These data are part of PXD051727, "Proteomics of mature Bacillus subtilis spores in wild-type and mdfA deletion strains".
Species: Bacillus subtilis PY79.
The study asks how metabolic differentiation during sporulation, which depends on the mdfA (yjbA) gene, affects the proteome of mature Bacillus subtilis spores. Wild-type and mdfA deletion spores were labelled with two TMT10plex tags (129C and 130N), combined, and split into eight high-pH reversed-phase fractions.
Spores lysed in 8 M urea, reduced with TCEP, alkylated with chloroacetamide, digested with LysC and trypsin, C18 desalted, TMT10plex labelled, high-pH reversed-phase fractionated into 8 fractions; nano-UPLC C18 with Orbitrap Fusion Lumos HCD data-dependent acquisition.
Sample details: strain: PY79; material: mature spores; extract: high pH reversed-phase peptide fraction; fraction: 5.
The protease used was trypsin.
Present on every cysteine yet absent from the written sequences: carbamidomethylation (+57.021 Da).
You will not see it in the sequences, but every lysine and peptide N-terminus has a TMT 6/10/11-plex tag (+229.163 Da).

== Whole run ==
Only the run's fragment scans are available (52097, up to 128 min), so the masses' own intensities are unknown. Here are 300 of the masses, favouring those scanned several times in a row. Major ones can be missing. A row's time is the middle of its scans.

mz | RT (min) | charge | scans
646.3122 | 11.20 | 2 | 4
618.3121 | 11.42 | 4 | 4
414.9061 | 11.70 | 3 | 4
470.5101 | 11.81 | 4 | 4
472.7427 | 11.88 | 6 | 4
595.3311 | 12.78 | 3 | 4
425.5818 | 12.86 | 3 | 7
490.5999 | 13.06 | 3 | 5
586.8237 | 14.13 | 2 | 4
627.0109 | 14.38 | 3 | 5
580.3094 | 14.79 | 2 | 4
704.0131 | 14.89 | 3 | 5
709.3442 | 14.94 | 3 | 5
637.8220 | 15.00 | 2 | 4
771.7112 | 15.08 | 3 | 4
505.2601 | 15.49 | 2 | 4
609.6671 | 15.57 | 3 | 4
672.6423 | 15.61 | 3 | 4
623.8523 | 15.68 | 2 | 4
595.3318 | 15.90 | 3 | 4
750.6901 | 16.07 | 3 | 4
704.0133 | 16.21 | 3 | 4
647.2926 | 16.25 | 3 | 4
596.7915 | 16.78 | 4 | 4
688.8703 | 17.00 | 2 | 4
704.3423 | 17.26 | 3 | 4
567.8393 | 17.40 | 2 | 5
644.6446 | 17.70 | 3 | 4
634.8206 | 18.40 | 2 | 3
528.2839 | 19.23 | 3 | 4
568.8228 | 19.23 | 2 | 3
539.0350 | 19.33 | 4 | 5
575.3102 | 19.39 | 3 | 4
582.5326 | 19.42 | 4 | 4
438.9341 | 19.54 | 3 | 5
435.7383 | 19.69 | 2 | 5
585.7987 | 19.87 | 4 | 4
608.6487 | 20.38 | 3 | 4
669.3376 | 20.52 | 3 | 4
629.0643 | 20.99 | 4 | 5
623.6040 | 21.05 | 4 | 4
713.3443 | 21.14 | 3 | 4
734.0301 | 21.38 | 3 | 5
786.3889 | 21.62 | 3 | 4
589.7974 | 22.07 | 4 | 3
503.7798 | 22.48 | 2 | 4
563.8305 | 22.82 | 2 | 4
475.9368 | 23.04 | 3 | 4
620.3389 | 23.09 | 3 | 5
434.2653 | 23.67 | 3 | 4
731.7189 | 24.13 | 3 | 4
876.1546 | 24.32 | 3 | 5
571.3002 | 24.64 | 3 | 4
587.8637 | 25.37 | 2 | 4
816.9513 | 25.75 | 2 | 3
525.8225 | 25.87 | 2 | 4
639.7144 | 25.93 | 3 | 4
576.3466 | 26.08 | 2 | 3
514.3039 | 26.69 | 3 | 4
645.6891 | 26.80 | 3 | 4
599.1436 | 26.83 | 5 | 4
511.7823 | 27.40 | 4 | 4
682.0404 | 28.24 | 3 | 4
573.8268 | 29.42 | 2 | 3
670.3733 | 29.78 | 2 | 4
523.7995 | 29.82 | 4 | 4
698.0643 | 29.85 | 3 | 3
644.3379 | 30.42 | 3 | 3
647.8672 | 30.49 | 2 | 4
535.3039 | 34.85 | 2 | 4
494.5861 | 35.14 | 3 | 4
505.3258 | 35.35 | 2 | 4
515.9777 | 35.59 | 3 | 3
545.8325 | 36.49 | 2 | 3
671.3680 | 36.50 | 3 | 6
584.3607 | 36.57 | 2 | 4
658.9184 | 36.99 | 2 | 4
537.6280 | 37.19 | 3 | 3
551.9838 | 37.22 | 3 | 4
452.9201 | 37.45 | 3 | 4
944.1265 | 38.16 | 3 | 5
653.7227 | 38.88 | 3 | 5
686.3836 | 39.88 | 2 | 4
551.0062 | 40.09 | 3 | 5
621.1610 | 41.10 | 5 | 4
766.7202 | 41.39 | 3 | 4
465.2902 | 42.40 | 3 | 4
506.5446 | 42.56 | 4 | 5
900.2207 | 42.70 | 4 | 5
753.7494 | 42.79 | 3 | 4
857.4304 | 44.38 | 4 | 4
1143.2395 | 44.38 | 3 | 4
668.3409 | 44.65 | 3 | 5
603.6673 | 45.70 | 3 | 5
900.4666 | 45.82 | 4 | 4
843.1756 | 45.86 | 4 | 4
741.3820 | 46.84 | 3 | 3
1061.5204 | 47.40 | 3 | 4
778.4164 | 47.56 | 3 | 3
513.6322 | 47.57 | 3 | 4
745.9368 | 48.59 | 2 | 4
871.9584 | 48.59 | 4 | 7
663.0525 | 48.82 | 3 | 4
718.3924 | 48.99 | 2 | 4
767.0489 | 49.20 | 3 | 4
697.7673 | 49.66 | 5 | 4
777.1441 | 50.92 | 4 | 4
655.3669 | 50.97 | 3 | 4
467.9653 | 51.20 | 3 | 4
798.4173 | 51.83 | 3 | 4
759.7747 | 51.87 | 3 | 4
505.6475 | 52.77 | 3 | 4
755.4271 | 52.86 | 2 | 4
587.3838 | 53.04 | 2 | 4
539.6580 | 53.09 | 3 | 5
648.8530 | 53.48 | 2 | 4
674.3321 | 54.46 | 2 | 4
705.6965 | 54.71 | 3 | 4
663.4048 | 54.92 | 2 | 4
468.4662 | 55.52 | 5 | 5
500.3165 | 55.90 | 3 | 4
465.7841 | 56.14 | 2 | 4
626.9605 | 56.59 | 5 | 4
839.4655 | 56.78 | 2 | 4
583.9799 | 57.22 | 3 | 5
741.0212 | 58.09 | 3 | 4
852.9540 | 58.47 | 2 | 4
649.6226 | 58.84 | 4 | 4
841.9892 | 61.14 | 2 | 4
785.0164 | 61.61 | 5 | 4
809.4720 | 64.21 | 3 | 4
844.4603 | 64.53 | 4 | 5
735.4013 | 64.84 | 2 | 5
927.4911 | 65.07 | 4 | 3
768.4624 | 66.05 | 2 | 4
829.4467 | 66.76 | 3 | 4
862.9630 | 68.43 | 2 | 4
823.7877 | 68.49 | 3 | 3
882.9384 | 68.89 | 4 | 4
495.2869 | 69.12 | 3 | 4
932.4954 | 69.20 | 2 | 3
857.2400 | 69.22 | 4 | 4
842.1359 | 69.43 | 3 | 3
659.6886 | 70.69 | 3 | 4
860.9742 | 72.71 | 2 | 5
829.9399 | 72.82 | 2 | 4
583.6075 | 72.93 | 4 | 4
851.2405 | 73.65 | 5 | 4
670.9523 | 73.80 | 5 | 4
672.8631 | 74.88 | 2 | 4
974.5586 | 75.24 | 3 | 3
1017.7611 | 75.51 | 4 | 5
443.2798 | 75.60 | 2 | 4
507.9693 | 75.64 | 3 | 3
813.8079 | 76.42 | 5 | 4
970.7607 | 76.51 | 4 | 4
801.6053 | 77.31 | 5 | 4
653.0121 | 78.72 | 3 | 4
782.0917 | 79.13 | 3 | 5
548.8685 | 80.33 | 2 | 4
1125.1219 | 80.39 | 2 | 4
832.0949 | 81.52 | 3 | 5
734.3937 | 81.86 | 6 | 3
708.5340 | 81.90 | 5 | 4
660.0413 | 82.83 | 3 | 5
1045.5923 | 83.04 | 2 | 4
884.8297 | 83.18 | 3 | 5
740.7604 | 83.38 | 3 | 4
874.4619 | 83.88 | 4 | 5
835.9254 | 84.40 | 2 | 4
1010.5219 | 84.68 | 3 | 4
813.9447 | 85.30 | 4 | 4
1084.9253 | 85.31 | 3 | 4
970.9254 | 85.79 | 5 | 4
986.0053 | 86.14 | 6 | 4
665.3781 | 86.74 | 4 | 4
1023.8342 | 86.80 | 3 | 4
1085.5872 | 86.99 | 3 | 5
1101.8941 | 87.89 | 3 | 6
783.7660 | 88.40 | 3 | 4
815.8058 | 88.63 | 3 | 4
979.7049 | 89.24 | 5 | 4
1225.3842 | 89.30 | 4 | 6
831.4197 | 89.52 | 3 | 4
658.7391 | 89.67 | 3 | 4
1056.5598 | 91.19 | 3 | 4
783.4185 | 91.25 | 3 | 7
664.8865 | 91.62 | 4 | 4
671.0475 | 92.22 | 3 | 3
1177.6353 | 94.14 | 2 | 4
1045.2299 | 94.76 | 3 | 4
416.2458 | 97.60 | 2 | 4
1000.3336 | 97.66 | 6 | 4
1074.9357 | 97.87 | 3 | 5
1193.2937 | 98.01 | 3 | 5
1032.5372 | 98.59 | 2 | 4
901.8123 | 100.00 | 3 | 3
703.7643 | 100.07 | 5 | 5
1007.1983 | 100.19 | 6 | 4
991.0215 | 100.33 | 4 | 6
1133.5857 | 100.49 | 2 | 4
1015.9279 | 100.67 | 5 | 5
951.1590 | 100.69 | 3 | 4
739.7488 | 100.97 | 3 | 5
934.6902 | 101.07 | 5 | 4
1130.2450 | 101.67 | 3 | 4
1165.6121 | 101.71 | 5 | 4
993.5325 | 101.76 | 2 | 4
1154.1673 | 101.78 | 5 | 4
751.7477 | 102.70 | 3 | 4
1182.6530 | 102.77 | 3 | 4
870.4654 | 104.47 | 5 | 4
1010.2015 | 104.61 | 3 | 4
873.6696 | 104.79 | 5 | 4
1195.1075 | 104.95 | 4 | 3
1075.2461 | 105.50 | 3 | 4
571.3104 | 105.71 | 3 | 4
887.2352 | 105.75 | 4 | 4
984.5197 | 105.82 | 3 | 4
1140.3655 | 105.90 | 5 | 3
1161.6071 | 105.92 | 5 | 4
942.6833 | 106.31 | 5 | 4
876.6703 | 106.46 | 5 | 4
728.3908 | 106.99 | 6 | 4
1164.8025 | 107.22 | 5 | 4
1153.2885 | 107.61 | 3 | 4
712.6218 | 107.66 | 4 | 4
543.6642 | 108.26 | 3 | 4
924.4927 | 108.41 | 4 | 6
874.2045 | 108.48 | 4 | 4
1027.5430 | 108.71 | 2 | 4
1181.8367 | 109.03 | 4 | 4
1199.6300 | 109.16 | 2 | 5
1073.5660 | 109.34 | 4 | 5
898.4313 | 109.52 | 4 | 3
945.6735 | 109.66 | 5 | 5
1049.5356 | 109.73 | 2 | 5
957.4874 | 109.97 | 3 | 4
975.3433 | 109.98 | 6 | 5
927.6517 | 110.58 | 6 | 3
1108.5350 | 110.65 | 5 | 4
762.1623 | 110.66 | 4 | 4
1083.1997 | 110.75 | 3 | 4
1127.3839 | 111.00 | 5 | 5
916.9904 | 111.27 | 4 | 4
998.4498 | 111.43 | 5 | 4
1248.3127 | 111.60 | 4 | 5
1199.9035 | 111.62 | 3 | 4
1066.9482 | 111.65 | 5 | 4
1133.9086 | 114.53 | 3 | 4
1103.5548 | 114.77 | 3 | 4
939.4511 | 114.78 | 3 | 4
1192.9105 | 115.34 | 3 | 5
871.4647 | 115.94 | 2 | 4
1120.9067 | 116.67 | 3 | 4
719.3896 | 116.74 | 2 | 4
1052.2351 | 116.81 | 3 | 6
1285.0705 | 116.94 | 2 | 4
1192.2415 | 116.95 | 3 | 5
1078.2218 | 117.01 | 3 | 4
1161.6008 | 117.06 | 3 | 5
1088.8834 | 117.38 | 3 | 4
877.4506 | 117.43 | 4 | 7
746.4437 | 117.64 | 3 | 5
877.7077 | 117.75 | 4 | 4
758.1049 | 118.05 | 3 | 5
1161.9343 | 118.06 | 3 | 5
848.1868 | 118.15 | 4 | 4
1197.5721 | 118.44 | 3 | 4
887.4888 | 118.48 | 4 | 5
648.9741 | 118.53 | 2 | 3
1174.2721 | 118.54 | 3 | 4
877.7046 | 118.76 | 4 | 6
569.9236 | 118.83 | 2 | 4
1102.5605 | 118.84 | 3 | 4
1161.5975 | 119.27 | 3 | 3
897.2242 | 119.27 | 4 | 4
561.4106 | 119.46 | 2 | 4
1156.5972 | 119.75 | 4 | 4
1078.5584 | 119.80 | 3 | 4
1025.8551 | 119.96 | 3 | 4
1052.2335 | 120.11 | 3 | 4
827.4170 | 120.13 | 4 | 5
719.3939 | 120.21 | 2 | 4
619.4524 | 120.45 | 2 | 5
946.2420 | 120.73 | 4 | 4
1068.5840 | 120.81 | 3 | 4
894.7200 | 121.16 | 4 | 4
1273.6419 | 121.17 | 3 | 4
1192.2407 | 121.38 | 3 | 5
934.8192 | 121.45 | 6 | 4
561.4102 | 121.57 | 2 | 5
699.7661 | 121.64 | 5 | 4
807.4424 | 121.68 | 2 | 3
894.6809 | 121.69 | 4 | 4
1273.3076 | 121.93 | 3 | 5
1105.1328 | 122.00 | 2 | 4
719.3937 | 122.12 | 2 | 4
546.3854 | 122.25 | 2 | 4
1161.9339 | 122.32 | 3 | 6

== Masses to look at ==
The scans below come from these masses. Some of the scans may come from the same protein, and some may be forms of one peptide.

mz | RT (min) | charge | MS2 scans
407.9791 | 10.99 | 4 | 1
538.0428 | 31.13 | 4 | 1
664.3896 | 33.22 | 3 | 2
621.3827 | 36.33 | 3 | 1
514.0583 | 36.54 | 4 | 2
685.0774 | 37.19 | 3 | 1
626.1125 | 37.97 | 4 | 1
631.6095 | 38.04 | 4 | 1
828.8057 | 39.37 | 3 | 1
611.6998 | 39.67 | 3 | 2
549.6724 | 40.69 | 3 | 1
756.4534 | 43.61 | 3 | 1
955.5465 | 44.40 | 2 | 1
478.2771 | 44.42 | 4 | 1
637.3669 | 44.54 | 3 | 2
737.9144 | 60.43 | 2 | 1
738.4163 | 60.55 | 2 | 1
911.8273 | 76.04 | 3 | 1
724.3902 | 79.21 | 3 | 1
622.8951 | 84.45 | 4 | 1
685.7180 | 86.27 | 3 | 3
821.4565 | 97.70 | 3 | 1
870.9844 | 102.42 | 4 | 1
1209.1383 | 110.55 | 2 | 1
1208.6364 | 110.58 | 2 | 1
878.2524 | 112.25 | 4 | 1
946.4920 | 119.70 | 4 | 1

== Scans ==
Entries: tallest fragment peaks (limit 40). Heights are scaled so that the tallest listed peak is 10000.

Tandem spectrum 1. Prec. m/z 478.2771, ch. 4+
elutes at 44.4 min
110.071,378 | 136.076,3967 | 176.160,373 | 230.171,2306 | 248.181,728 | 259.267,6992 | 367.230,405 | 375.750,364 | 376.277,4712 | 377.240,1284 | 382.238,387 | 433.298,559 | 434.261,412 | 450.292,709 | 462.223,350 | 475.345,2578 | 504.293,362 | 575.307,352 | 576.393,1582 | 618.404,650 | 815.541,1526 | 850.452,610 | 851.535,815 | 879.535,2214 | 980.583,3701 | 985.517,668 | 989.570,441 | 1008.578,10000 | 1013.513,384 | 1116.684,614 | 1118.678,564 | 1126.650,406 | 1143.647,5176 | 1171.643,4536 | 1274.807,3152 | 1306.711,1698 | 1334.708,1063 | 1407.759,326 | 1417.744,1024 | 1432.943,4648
Likeliest peptide: YKEEYYTVK
P(correct): 0.99
Fragment ions:
376.277  y1
475.345  y2
576.393  y3
375.750  b2++
879.535  b3
1008.578  b4
1171.643  b5
1334.708  b6
1417.744  b7-H2O
851.535  a3
980.583  a4
1143.647  a5
1306.711  a6
136.076  Imm-Y
230.171  whole tag

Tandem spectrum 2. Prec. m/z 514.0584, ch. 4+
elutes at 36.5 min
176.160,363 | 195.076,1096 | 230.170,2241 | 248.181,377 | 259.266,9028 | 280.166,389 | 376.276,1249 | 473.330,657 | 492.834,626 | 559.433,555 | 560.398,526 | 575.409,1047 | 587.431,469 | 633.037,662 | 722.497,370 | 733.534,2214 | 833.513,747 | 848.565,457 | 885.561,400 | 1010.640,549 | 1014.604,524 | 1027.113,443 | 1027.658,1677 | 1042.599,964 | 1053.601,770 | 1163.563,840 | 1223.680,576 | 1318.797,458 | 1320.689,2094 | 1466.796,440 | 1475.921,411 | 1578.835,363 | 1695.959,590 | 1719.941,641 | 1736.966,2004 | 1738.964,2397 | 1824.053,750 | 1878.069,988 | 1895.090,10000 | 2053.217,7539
Likeliest peptide: KYYEYDKK
P(correct): 0.99
Fragment ions:
376.276  y1
733.534  y2
848.565  y3
1466.796  y7
587.431  b1
1042.599  b4
1320.689  b6
559.433  a1
722.497  a2
885.561  a3
1014.604  a4
1027.113  p++
2053.217  p
230.170  whole tag

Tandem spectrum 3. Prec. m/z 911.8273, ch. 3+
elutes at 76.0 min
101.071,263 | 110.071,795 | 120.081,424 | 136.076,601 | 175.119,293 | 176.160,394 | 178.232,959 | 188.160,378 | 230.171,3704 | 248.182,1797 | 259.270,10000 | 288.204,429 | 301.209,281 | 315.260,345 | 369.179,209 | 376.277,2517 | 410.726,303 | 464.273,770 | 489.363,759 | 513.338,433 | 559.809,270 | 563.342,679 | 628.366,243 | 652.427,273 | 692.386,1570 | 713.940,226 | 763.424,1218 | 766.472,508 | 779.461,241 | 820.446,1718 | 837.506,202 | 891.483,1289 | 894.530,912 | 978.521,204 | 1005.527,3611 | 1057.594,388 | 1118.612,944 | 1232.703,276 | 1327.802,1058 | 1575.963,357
Likeliest peptide: AYVEAGANIIQTNTYGANYIK picked at isotope +1
P(correct): 0.95
Fragment ions:
376.277  y1
489.363  y2
652.427  y3
766.472  y4
837.506  y5
894.530  y6
1057.594  y7
301.209  b1
464.273  b2
563.342  b3
692.386  b4
763.424  b5
820.446  b6
891.483  b7
1005.527  b8
1118.612  b9
101.071  Imm-Q
136.076  Imm-Y
230.171  whole tag

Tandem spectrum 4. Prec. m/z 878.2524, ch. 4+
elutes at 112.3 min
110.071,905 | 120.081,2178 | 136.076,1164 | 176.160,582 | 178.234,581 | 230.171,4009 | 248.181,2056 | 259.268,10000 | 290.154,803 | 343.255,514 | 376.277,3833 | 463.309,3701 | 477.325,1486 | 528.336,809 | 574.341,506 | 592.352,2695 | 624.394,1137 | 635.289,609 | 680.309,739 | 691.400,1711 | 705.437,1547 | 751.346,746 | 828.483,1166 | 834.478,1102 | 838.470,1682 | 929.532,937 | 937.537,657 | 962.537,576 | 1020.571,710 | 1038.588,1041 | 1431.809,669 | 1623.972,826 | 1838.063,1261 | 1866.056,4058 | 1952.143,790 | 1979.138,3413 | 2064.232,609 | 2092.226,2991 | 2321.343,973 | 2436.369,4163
Likeliest peptide: IGQYFVTINKNELLLDDLQELESK
P(correct): 0.99
Fragment ions:
376.277  y1
463.309  y2
592.352  y3
705.437  y4
834.478  y5
962.537  y6
343.255  b1
528.336  b3
691.400  b4
838.470  b5
937.537  b6
1038.588  b7
1866.056  b12
1979.138  b13
2092.226  b14
574.341  y3-H2O
1020.571  b7-H2O
1838.063  a12
2064.232  a14
120.081  Imm-F
136.076  Imm-Y
230.171  whole tag

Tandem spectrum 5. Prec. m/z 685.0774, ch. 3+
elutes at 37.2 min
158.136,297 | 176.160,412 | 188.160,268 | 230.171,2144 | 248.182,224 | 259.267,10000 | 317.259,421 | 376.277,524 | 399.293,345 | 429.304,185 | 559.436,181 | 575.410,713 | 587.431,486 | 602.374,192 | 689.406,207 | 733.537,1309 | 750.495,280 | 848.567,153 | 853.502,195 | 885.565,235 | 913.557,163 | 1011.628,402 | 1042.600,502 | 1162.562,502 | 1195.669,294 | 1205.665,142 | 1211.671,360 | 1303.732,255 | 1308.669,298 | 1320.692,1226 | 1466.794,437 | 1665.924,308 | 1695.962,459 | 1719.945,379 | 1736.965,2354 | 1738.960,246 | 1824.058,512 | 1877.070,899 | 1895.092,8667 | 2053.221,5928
Same neutral mass as scan 2, at another charge. Shared peaks include that scan's b1, b4, b6, y1, y2, y3 and y7.
Likeliest peptide: KYYEYDKK
P(correct): 0.90
Fragment ions:
376.277  y1
733.537  y2
848.567  y3
1011.628  y4
1303.732  y6
1466.794  y7
587.431  b1
750.495  b2
913.557  b3
1042.600  b4
1205.665  b5
1320.692  b6
559.436  a1
885.565  a3
2053.221  p
230.171  whole tag

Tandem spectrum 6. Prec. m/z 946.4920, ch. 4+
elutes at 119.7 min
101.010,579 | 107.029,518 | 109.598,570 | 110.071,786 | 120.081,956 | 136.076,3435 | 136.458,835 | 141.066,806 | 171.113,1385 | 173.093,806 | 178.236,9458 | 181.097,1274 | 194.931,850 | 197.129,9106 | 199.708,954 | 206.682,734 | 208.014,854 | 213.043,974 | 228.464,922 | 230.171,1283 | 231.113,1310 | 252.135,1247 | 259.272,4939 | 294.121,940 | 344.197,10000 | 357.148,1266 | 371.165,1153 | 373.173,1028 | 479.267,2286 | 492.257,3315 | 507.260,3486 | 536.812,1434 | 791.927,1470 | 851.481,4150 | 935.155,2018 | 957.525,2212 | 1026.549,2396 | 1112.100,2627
Likeliest peptide: not identified

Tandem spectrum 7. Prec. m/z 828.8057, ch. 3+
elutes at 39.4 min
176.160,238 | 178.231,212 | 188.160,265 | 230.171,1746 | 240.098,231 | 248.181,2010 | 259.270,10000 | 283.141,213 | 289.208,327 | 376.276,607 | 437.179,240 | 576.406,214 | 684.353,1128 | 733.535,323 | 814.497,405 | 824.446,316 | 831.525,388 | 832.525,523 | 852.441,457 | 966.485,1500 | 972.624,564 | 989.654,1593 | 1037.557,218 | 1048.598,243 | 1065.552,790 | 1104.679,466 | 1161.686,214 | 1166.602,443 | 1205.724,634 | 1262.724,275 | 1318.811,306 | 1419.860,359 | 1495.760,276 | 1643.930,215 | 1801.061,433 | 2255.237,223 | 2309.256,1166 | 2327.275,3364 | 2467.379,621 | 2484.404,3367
Likeliest peptide: Q[Ammonia-loss]QQSPANVTLTDQQKK
P(correct): 0.25
Other possibilities: QQ[Ammonia-loss]QSPANVTLTDQQKK (confidence 0.25); QQQ[Ammonia-loss]SPANVTLTDQQKK (confidence 0.25); other (confidence 0.25)
Localization is not certain.
Fragment ions for the leading candidate:
376.276  y1
733.535  y2
989.654  y4
1104.679  y5
1205.724  y6
1318.811  y7
1419.860  y8
1801.061  y12
684.353  b4
852.441  b6
966.485  b7
1065.552  b8
1166.602  b9
1495.760  b12
972.624  y4-NH3
824.446  a6
1037.557  a8
2484.404  p
283.141  int. PAN
230.171  whole tag

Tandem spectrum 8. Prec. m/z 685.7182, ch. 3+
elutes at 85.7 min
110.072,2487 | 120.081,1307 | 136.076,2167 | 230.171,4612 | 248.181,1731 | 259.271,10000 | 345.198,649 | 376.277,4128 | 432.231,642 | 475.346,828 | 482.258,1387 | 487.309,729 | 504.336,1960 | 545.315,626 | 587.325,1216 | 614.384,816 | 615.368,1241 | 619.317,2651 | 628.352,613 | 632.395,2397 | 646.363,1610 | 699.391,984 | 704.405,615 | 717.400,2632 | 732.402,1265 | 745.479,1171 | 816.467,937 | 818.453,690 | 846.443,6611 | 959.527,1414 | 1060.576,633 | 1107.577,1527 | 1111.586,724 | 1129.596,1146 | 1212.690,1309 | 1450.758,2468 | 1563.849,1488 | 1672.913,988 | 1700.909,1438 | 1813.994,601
Likeliest peptide: SDLTAELTSYIQQK
P(correct): 0.98
Fragment ions:
376.277  y1
504.336  y2
632.395  y3
745.479  y4
432.231  b2
545.315  b3
646.363  b4
717.400  b5
846.443  b6
959.527  b7
1060.576  b8
487.309  y2-NH3
614.384  y3-H2O
615.368  y3-NH3
628.352  b4-H2O
699.391  b5-H2O
1129.596  b9-H2O
818.453  a6
136.076  Imm-Y
230.171  whole tag

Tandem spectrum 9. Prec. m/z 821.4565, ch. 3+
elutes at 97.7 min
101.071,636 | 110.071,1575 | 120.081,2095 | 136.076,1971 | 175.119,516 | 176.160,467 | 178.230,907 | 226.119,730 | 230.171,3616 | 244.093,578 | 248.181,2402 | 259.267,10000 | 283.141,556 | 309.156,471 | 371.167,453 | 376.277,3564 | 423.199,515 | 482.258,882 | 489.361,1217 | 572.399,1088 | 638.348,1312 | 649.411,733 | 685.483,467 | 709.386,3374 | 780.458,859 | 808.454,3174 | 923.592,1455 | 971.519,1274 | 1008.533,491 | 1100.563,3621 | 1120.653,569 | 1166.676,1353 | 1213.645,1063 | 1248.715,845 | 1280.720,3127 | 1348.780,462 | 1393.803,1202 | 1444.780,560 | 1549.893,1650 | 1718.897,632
Likeliest peptide: DHVGAVYELLN[Deamidated]EAAIM[Oxidation]IK picked at isotope +1
P(correct): 0.70
Other possibilities: DHVGAVYELLNEAAIM[Oxidation]IK picked at isotope +2 (confidence 0.20)
A deamidated peptide is hard to tell from a heavier isotope of the unmodified one.
Fragment ions for the leading candidate:
376.277  y1
489.361  y2
1248.715  y9
482.258  b2
638.348  b4
709.386  b5
808.454  b6
971.519  b7
1100.563  b8
1213.645  b9
572.399  y3-CH4SO
685.483  y4-CH4SO
780.458  a6
110.071  Imm-H
136.076  Imm-Y
230.171  whole tag

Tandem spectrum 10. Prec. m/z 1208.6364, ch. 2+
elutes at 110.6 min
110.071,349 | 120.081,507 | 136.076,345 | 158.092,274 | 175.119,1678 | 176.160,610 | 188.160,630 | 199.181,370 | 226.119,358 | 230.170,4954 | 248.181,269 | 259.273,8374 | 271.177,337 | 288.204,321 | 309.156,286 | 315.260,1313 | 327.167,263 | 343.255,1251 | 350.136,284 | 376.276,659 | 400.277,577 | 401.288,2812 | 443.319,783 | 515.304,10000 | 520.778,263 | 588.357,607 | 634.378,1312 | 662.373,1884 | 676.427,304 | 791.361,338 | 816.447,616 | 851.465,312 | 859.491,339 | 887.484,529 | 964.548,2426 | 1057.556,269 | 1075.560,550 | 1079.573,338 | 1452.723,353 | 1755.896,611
Likeliest peptide: IGDFPGATSVYDLTSFDLIR
P(correct): 0.99
Fragment ions:
175.119  y1
288.204  y2
401.288  y3
851.465  y7
964.548  y8
1079.573  y9
343.255  b1
400.277  b2
515.304  b3
662.373  b4
816.447  b6
887.484  b7
1075.560  b9
1452.723  b12
158.092  y1-NH3
271.177  y2-NH3
1057.556  b9-H2O
315.260  a1
634.378  a4
859.491  a7
226.119  int. PGA
327.167  int. PGAT
350.136  int. SFD
120.081  Imm-F
136.076  Imm-Y
230.170  whole tag

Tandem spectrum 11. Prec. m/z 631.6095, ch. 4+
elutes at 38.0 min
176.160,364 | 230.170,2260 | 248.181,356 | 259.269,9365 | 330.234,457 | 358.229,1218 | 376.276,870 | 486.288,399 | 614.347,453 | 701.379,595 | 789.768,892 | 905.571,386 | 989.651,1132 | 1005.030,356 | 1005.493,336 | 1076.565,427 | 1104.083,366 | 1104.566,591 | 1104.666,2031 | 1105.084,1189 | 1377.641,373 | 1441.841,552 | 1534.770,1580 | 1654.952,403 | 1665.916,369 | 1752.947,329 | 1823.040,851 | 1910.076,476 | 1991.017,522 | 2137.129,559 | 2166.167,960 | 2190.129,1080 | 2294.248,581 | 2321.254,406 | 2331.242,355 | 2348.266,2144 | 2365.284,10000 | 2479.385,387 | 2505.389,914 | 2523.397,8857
Likeliest peptide: unknown

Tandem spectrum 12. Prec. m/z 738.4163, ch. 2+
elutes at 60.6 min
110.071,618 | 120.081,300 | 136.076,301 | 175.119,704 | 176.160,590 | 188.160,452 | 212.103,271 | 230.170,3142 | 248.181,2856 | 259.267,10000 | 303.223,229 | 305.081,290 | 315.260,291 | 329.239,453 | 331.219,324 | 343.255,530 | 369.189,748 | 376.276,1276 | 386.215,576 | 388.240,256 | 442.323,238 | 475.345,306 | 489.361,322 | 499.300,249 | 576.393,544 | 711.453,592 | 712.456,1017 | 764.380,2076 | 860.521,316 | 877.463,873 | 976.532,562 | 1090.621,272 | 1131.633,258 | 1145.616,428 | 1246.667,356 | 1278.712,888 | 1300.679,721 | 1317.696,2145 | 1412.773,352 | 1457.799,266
Likeliest peptide: TGFNDIVLPNR picked at isotope +1
P(correct): 0.99
Fragment ions:
175.119  y1
386.215  y3
499.300  y4
711.453  y6
331.219  b1
388.240  b2
764.380  b5
877.463  b6
976.532  b7
369.189  y3-NH3
303.223  a1
120.081  Imm-F
230.170  whole tag
712.456  y6 13C

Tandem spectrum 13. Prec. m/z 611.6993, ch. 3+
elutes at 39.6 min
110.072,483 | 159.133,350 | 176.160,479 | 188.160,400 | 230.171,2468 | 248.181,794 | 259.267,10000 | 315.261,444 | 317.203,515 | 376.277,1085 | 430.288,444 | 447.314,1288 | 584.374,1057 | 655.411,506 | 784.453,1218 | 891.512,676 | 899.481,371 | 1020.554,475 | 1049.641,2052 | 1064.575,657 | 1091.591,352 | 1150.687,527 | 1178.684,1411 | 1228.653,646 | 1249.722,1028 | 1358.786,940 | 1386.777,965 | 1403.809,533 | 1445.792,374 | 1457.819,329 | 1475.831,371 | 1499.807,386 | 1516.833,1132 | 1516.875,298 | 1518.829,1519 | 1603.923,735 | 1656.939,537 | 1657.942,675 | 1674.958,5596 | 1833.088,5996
Likeliest peptide: SIFKDEAHAK
P(correct): 0.99
Fragment ions:
376.277  y1
447.314  y2
584.374  y3
655.411  y4
784.453  y5
899.481  y6
1403.809  y8
317.203  b1
430.288  b2
1049.641  b5
1178.684  b6
1249.722  b7
1386.777  b8
1457.819  b9
1150.687  a6
1358.786  a8
1833.088  p
110.072  Imm-H
230.171  whole tag

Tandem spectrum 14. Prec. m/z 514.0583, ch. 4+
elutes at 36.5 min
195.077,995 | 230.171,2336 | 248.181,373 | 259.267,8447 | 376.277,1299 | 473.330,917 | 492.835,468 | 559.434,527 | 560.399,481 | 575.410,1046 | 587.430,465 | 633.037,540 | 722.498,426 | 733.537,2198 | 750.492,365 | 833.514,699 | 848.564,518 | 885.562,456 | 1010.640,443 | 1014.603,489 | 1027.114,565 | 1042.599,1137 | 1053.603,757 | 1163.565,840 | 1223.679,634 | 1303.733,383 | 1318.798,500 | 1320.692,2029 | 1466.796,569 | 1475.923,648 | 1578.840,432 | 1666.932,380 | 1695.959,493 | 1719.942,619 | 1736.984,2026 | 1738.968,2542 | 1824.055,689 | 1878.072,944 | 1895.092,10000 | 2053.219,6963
The same precursor as scan 2 and at about the same time. Shared peaks include that scan's b1, b4, b6, y1, y2, y3 and y7.
Likeliest peptide: KYYEYDKK
P(correct): 0.99
Fragment ions:
376.277  y1
733.537  y2
848.564  y3
1303.733  y6
1466.796  y7
587.430  b1
750.492  b2
1042.599  b4
1320.692  b6
559.434  a1
722.498  a2
885.562  a3
1014.603  a4
1027.114  p++
2053.219  p
230.171  whole tag

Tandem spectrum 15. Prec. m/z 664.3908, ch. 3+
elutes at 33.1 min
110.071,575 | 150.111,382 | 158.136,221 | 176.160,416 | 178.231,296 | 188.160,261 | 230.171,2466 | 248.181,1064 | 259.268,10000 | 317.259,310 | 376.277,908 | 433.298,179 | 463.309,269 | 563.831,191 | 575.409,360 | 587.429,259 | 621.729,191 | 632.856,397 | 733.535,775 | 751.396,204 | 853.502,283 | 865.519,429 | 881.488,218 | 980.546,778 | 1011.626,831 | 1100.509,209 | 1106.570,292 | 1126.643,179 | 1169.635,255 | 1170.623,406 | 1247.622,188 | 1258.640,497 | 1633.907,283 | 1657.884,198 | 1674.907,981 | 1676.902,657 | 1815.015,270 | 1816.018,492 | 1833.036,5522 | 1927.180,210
Likeliest peptide: KYDDYDKK
P(correct): 0.90
Fragment ions:
376.277  y1
733.535  y2
1011.626  y4
1126.643  y5
563.831  y5++
587.429  b1
865.519  b3
980.546  b4
1258.640  b6
230.171  whole tag

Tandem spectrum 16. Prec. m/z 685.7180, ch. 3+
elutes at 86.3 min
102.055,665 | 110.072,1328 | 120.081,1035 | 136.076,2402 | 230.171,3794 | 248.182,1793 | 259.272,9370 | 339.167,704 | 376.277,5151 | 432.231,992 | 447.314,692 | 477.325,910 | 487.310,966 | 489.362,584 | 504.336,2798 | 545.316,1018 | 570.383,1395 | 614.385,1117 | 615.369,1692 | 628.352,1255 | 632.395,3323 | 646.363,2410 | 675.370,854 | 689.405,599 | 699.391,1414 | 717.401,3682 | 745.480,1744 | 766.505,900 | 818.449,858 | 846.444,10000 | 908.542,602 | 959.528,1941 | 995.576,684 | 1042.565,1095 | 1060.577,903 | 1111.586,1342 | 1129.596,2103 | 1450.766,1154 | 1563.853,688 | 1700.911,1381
The same precursor as scan 8. Shared peaks include scan 8's b5, b6, b7, b8, y1, y2, y3 and y4.
Likeliest peptide: SDLTAELTSYIQQK
P(correct): 0.99
Fragment ions:
376.277  y1
504.336  y2
632.395  y3
745.480  y4
908.542  y5
995.576  y6
432.231  b2
545.316  b3
646.363  b4
717.401  b5
846.444  b6
959.528  b7
1060.577  b8
487.310  y2-NH3
614.385  y3-H2O
615.369  y3-NH3
628.352  b4-H2O
699.391  b5-H2O
1042.565  b8-H2O
1129.596  b9-H2O
689.405  a5
818.449  a6
102.055  Imm-E
136.076  Imm-Y
230.171  whole tag

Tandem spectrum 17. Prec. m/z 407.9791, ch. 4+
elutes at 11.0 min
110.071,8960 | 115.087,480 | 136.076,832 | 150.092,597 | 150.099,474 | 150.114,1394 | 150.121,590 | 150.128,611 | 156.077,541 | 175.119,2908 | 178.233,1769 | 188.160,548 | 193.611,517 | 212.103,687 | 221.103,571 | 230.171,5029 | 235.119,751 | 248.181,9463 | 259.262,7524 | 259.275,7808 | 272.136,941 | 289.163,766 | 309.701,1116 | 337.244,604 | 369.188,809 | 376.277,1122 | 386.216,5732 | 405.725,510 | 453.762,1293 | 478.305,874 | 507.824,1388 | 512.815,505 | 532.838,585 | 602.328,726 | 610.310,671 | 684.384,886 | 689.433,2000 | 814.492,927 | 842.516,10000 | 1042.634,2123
Likeliest peptide: GM[Oxidation]KDISHPNR
P(correct): 0.99
Fragment ions:
175.119  y1
289.163  y2
386.216  y3
193.611  y3++
610.310  y5
453.762  b4++
272.136  y2-NH3
369.188  y3-NH3
842.516  b4-CH4SO
1042.634  b6-CH4SO
110.071  Imm-H
230.171  whole tag

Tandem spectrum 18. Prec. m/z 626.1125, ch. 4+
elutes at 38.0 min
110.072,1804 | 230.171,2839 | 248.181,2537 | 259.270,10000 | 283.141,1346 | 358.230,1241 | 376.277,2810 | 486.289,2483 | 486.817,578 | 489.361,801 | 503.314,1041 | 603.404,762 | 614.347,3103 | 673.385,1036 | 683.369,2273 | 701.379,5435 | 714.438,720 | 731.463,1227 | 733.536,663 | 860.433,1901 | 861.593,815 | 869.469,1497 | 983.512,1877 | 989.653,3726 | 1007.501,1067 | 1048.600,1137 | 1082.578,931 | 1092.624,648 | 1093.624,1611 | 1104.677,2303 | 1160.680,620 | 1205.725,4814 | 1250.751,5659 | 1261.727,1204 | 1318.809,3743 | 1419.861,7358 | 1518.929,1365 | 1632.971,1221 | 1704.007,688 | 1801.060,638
Likeliest peptide: QQQSPANVTLTDQQKK
P(correct): 0.99
Fragment ions:
376.277  y1
733.536  y2
861.593  y3
989.653  y4
1104.677  y5
1205.725  y6
1318.809  y7
1419.861  y8
1518.929  y9
1632.971  y10
1704.007  y11
1801.060  y12
358.230  b1
486.289  b2
614.347  b3
701.379  b4
869.469  b6
983.512  b7
1082.578  b8
486.817  y4-NH3++
683.369  b4-H2O
673.385  a4
283.141  int. PAN
230.171  whole tag

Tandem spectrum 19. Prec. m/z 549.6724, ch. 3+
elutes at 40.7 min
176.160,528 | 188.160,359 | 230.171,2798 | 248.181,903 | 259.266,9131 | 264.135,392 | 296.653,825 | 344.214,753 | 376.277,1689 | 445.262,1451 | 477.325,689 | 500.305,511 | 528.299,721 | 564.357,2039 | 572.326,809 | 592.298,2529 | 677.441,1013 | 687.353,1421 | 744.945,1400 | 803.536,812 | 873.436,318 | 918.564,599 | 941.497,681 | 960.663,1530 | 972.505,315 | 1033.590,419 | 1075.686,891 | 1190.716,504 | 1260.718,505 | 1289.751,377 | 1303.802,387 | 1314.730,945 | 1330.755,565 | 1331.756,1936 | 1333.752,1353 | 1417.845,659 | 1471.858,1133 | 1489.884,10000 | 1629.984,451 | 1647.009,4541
Likeliest peptide: NIDDLNKK
P(correct): 0.90
Fragment ions:
376.277  y1
960.663  y4
1075.686  y5
1190.716  y6
1303.802  y7
344.214  b1
572.326  b3
687.353  b4
1647.009  p
230.171  whole tag

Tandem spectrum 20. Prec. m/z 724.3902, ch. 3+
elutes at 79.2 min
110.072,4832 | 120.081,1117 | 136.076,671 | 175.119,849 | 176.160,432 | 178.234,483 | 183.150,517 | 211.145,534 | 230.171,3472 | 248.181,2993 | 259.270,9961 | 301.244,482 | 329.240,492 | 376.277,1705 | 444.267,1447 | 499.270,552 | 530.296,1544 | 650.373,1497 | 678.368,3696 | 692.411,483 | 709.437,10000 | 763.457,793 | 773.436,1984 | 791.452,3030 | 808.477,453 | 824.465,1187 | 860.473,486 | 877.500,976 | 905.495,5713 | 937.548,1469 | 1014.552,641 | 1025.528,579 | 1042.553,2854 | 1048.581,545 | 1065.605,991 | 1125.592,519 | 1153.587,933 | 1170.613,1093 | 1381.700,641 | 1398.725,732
Likeliest peptide: VDSFLNHQIDPLLM[Oxidation]QR
P(correct): 0.99
Fragment ions:
175.119  y1
773.436  y6
329.240  b1
444.267  b2
678.368  b4
791.452  b5
905.495  b6
1042.553  b7
1170.613  b8
1398.725  b10
709.437  y6-CH4SO
824.465  y7-CH4SO
937.548  y8-CH4SO
1065.605  y9-CH4SO
1025.528  b7-NH3
1153.587  b8-NH3
1381.700  b10-NH3
301.244  a1
650.373  a4
763.457  a5
877.500  a6
183.150  int. PL-CO
211.145  int. PL
110.072  Imm-H
120.081  Imm-F
230.171  whole tag

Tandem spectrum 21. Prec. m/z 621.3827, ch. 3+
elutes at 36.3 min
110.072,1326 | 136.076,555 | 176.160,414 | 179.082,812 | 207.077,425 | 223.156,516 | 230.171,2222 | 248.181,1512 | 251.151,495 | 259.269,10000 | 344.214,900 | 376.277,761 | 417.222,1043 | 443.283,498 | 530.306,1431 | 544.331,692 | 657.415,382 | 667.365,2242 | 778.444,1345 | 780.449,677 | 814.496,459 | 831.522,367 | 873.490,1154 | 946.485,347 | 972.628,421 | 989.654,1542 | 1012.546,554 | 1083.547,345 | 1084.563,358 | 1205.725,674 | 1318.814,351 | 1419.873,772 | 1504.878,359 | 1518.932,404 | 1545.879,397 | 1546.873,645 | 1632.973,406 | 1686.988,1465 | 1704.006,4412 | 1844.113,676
Compared with scan 18, the neutral mass is about 639.29 Da lighter. The peaks in common include that scan's y1, y4, y6, y7, y8 and y9. Shifted by that mass: that scan's b7 to 344.214 (b1 here), b8 to 443.283 (b2 here).
Likeliest peptide: NVTLTDQQKK
P(correct): 0.99
Fragment ions:
376.277  y1
989.654  y4
1205.725  y6
1318.814  y7
1419.873  y8
1518.932  y9
344.214  b1
443.283  b2
544.331  b3
657.415  b4
873.490  b6
972.628  y4-NH3
230.171  whole tag

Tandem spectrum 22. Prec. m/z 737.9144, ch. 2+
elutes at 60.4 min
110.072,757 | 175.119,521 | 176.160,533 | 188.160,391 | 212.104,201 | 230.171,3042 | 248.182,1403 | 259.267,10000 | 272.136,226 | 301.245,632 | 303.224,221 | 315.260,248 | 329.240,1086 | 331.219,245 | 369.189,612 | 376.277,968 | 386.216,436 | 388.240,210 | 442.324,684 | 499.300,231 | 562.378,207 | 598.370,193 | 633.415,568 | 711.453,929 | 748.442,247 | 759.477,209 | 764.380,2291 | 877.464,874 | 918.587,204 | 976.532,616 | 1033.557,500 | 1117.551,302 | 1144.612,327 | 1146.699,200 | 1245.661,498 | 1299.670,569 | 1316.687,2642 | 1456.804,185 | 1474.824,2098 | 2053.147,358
Likeliest peptide: TGFNDIVLPNR
P(correct): 0.99
Fragment ions:
175.119  y1
386.216  y3
499.300  y4
598.370  y5
711.453  y6
1144.612  y10
331.219  b1
388.240  b2
764.380  b5
877.464  b6
976.532  b7
272.136  y2-NH3
369.189  y3-NH3
303.224  a1
1474.824  p
230.171  whole tag

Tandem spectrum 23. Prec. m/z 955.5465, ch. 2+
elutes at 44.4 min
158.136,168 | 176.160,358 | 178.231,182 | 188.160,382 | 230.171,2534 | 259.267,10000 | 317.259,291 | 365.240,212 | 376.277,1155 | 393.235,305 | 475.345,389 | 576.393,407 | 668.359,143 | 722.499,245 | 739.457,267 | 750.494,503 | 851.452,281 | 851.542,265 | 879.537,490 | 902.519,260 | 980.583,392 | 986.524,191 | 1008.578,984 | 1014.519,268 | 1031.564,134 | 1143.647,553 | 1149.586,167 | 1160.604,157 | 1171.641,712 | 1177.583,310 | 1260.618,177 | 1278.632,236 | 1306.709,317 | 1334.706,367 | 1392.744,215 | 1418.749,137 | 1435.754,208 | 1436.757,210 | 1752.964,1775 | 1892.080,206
The same neutral mass as scan 1, at another charge and at about the same time. Recurring here: that scan's b3, b4, b5, b6, y1, y2 and y3.
Likeliest peptide: YKEEYYTVK
P(correct): 0.99
Fragment ions:
376.277  y1
475.345  y2
576.393  y3
739.457  y4
902.519  y5
1031.564  y6
1160.604  y7
393.235  b1
750.494  b2
879.537  b3
1008.578  b4
1171.641  b5
1334.706  b6
1435.754  b7
365.240  a1
722.499  a2
851.542  a3
980.583  a4
1143.647  a5
1306.709  a6
230.171  whole tag
1436.757  b7 13C

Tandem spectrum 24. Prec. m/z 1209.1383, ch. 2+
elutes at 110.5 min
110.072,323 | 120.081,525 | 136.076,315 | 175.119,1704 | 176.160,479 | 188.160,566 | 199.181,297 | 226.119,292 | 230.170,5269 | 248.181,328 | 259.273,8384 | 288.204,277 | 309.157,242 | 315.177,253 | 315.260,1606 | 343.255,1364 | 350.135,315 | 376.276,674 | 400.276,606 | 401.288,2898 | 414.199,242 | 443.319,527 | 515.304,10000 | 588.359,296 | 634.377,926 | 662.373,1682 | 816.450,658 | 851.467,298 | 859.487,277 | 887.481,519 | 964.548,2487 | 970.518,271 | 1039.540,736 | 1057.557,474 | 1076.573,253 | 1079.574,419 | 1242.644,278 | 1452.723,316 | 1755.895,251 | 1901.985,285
Likeliest peptide: IGDFPGATSVYDLTSFDLIR picked at isotope +1
P(correct): 0.99
Fragment ions:
175.119  y1
288.204  y2
401.288  y3
851.467  y7
964.548  y8
1079.574  y9
1242.644  y10
1901.985  y17
343.255  b1
400.276  b2
515.304  b3
662.373  b4
816.450  b6
887.481  b7
1452.723  b12
970.518  b8-H2O
1057.557  b9-H2O
315.260  a1
634.377  a4
859.487  a7
226.119  int. PGA
350.135  int. SFD
414.199  int. PGATS
120.081  Imm-F
136.076  Imm-Y
230.170  whole tag

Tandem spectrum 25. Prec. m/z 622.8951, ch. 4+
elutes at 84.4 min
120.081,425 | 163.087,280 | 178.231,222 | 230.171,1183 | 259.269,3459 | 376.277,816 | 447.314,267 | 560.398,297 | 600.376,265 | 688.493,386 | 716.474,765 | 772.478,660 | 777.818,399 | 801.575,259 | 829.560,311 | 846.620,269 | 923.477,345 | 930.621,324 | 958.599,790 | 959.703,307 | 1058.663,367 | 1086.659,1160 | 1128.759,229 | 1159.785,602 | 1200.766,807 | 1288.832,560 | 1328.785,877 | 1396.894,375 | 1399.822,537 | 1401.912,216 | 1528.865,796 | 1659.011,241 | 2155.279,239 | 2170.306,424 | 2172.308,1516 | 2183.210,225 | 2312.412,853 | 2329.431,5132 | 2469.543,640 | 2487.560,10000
Likeliest peptide: KEIEQLEAEILKK picked at isotope +1
P(correct): 0.99
Fragment ions:
376.277  y1
846.620  y3
959.703  y4
1159.785  y6
1288.832  y7
1401.912  y8
1659.011  y10
716.474  b2
829.560  b3
958.599  b4
1086.659  b5
600.376  b6++
1328.785  b7
1399.822  b8
1528.865  b9
1058.663  a5
2487.560  p
230.171  whole tag

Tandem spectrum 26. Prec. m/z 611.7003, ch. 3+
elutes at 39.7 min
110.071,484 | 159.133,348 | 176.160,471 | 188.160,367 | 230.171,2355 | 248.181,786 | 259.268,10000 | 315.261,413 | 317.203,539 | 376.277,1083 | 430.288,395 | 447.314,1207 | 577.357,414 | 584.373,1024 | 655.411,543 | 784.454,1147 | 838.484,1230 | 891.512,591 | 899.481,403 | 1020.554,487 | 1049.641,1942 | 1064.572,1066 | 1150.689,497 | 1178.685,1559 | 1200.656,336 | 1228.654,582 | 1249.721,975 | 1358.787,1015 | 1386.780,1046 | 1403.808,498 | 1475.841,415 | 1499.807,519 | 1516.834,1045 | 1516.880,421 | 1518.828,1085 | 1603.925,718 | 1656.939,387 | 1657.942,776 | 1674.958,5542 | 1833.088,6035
Same precursor as scan 13 and at about the same time. The peaks in common include that scan's b8, y1, y2, y3, y4, y5, y6 and y8.
Likeliest peptide: SIFKDEAHAK
P(correct): 0.99
Fragment ions:
376.277  y1
447.314  y2
584.373  y3
655.411  y4
784.454  y5
899.481  y6
1403.808  y8
1516.880  y9
317.203  b1
430.288  b2
577.357  b3
1049.641  b5
1178.685  b6
1249.721  b7
1386.780  b8
1150.689  a6
1358.787  a8
1833.088  p
110.071  Imm-H
230.171  whole tag

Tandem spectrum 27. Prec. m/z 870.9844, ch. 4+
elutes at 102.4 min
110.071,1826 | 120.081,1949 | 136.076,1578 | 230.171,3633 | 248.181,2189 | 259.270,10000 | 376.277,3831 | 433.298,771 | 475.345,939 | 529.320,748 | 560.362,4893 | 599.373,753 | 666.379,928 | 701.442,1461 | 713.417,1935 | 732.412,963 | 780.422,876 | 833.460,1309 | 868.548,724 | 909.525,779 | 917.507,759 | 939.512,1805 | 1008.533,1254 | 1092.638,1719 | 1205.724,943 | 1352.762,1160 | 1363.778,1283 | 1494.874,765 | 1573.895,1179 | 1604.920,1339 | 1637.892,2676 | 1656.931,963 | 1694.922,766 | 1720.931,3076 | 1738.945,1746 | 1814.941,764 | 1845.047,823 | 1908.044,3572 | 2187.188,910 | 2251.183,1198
Likeliest peptide: NIIGLQSHLM[Oxidation]GLDTLGLNDVLAITGDPSK picked at isotope +1
P(correct): 0.80
Other possibilities: NIIGLQSHLM[Oxidation]GLDTLGLN[Deamidated]DVLAITGDPSK (confidence 0.10)
A deamidated peptide is hard to tell from a heavier isotope of the unmodified one.
Fragment ions for the leading candidate:
376.277  y1
560.362  y3
732.412  y5
833.460  y6
868.548  b6
1092.638  b8
1205.724  b9
1352.762  b10
1637.892  b13
1738.945  b14
2251.183  b19
1573.895  b13-CH4SO
1720.931  b14-H2O
917.507  b15-H2O++
1845.047  b16-CH4SO
110.071  Imm-H
230.171  whole tag

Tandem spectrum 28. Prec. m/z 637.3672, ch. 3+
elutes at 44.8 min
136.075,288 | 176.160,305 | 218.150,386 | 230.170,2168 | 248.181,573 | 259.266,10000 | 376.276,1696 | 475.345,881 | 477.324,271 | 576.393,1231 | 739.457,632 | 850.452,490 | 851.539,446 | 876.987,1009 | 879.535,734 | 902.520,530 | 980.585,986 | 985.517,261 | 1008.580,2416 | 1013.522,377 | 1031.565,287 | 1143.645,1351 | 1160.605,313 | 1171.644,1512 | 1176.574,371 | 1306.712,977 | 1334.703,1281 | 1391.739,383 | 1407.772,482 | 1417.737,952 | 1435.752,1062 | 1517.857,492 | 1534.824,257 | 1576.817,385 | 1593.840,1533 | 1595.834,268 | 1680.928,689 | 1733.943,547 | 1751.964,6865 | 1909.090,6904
The same neutral mass as scan 1, in a different charge state and at about the same time. Recurring here: that scan's b3, b4, b5, b6, y1, y2 and y3.
Likeliest peptide: YKEEYYTVK
P(correct): 0.99
Fragment ions:
376.276  y1
475.345  y2
576.393  y3
739.457  y4
902.520  y5
1031.565  y6
1160.605  y7
1517.857  y8
879.535  b3
1008.580  b4
1171.644  b5
1334.703  b6
1435.752  b7
1534.824  b8
1417.737  b7-H2O
851.539  a3
980.585  a4
1143.645  a5
1306.712  a6
136.075  Imm-Y
230.170  whole tag

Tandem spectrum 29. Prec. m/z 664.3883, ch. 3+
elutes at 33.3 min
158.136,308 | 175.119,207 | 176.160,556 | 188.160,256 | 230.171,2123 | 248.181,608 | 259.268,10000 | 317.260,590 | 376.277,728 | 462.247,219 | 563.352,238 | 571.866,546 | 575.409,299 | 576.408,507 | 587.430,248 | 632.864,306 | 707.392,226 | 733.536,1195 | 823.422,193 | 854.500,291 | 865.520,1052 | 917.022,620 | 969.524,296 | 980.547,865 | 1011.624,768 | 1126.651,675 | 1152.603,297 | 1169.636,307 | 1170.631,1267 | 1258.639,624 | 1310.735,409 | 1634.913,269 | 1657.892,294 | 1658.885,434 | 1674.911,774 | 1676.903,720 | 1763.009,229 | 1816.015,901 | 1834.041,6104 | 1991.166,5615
Same precursor as scan 15 and at about the same time. Shared peaks include that scan's b1, b3, b4, b6, y1, y2, y4 and y5.
Likeliest peptide: KYDDYDKK
P(correct): 0.90
Fragment ions:
376.277  y1
733.536  y2
1011.624  y4
1126.651  y5
587.430  b1
865.520  b3
980.547  b4
1258.639  b6
1991.166  p
230.171  whole tag

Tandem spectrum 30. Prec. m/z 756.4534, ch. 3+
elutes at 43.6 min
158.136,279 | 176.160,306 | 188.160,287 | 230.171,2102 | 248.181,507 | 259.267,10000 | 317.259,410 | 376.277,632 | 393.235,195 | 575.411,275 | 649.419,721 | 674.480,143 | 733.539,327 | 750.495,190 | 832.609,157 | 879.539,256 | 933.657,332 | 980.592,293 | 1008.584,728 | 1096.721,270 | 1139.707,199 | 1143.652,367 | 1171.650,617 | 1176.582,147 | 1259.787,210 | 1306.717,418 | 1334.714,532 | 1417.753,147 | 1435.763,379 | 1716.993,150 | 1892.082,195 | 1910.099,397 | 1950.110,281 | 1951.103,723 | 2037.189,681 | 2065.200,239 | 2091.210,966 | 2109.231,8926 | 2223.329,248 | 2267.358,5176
Compared with scan 28, this peptide measures about 357.26 Da heavier. The peaks in common include that scan's b3, b4, b5, b6, b7 and y1. Shifted by that mass: scan 28's b8 to 1892.082 (b9 here), y2 to 832.609 (y3 here), y3 to 933.657 (y4 here), y4 to 1096.721 (y5 here), y5 to 1259.787 (y6 here).
Likeliest peptide: YKEEYYTVKK
P(correct): 0.90
Fragment ions:
376.277  y1
733.539  y2
832.609  y3
933.657  y4
1096.721  y5
1259.787  y6
393.235  b1
750.495  b2
879.539  b3
1008.584  b4
1171.650  b5
1334.714  b6
1435.763  b7
1892.082  b9
1417.753  b7-H2O
980.592  a4
1143.652  a5
1306.717  a6
2267.358  p
230.171  whole tag

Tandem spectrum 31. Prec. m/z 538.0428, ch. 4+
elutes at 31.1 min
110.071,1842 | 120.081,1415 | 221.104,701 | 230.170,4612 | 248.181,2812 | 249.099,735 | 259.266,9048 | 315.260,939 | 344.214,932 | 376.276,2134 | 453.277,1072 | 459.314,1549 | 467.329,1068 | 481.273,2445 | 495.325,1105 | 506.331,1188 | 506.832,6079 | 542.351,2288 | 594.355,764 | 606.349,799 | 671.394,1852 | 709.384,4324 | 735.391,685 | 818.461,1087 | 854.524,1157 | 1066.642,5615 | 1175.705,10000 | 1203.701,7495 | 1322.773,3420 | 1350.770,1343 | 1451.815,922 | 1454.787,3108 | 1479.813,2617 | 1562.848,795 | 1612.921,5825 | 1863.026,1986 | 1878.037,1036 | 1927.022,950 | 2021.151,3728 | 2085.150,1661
Likeliest peptide: NHLDKHFEM[Oxidation]M[Oxidation]K
P(correct): 0.99
Fragment ions:
376.276  y1
344.214  b1
481.273  b2
594.355  b3
709.384  b4
1066.642  b5
1203.701  b6
1350.770  b7
1479.813  b8
459.314  y2-CH4SO
606.349  y3-CH4SO
735.391  y4-CH4SO
1562.848  b9-CH4SO
453.277  a2
1175.705  a6
1322.773  a7
1451.815  a8
110.071  Imm-H
120.081  Imm-F
230.170  whole tag

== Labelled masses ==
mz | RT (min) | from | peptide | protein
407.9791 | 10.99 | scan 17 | GM[Oxidation]KDISHPNR | ytxK
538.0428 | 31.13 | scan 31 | NHLDKHFEM[Oxidation]M[Oxidation]K | yckD
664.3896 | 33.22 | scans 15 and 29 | KYDDYDKK | cotC
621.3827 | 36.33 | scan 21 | NVTLTDQQKK | yckD
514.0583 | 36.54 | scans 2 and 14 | KYYEYDKK | cotC
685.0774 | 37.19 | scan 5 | KYYEYDKK | cotC
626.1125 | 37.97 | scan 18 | QQQSPANVTLTDQQKK | yckD
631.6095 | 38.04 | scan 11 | unknown | -
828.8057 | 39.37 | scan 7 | Q[Ammonia-loss]QQSPANVTLTDQQKK (only a guess) | yckD, if the peptide is right
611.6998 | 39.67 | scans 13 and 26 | SIFKDEAHAK | ytxK
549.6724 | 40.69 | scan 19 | NIDDLNKK | yydD
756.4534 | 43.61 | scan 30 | YKEEYYTVKK | cotC
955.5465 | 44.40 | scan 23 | YKEEYYTVK | cotC
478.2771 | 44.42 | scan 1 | YKEEYYTVK | cotC
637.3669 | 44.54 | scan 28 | YKEEYYTVK | cotC
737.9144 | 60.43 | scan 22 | TGFNDIVLPNR | yydD
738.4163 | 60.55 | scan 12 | TGFNDIVLPNR picked at isotope +1 | yydD
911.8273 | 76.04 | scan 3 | AYVEAGANIIQTNTYGANYIK picked at isotope +1 | yitJ
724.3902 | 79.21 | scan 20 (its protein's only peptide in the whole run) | VDSFLNHQIDPLLM[Oxidation]QR | xpt (rests on one peptide)
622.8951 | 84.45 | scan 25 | KEIEQLEAEILKK picked at isotope +1 | yckD
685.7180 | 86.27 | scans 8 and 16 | SDLTAELTSYIQQK | yitJ
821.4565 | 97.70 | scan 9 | DHVGAVYELLN[Deamidated]EAAIM[Oxidation]IK picked at isotope +1 (uncertain) | ytxK
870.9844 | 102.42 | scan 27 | NIIGLQSHLM[Oxidation]GLDTLGLNDVLAITGDPSK picked at isotope +1 (uncertain) | yitJ
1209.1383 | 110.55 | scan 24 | IGDFPGATSVYDLTSFDLIR picked at isotope +1 | yitJ
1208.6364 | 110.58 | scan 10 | IGDFPGATSVYDLTSFDLIR | yitJ
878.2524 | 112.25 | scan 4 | IGQYFVTINKNELLLDDLQELESK | yydD
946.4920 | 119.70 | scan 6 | unknown | -

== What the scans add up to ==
- Scans 1, 2, 5, 14, 15, 23, 28, 29 and 30: 4 peptides of Spore coat protein C (cotC, P07790). These scans cover residues 7-16, 21-28 and 37-44 of its 66 residues.
- Scans 3, 8, 10, 16, 24 and 27: 4 peptides of Bifunctional homocysteine S-methyltransferase/5,10-methylenetetrahydrofolate reductase (yitJ, O06745). These scans cover residues 48-68, 389-437 and 589-602 of its 612 residues.
- Scans 4, 12, 19 and 22: 3 peptides of Uncharacterized protein YydD (yydD, Q45598). These scans cover residues 156-166, 277-284 and 541-564 of its 586 residues.
- Scans 9, 13, 17 and 26: 3 peptides of Uncharacterized protein YtxK (ytxK, P37876). These scans cover residues 4-21, 86-95 and 273-282 of its 329 residues.
- Scans 18, 21, 25 and 31: 4 peptides of Uncharacterized protein YckD (yckD, P42402). These scans cover residues 30-57 and 81-91 of its 110 residues. Scan 7 may belong here too.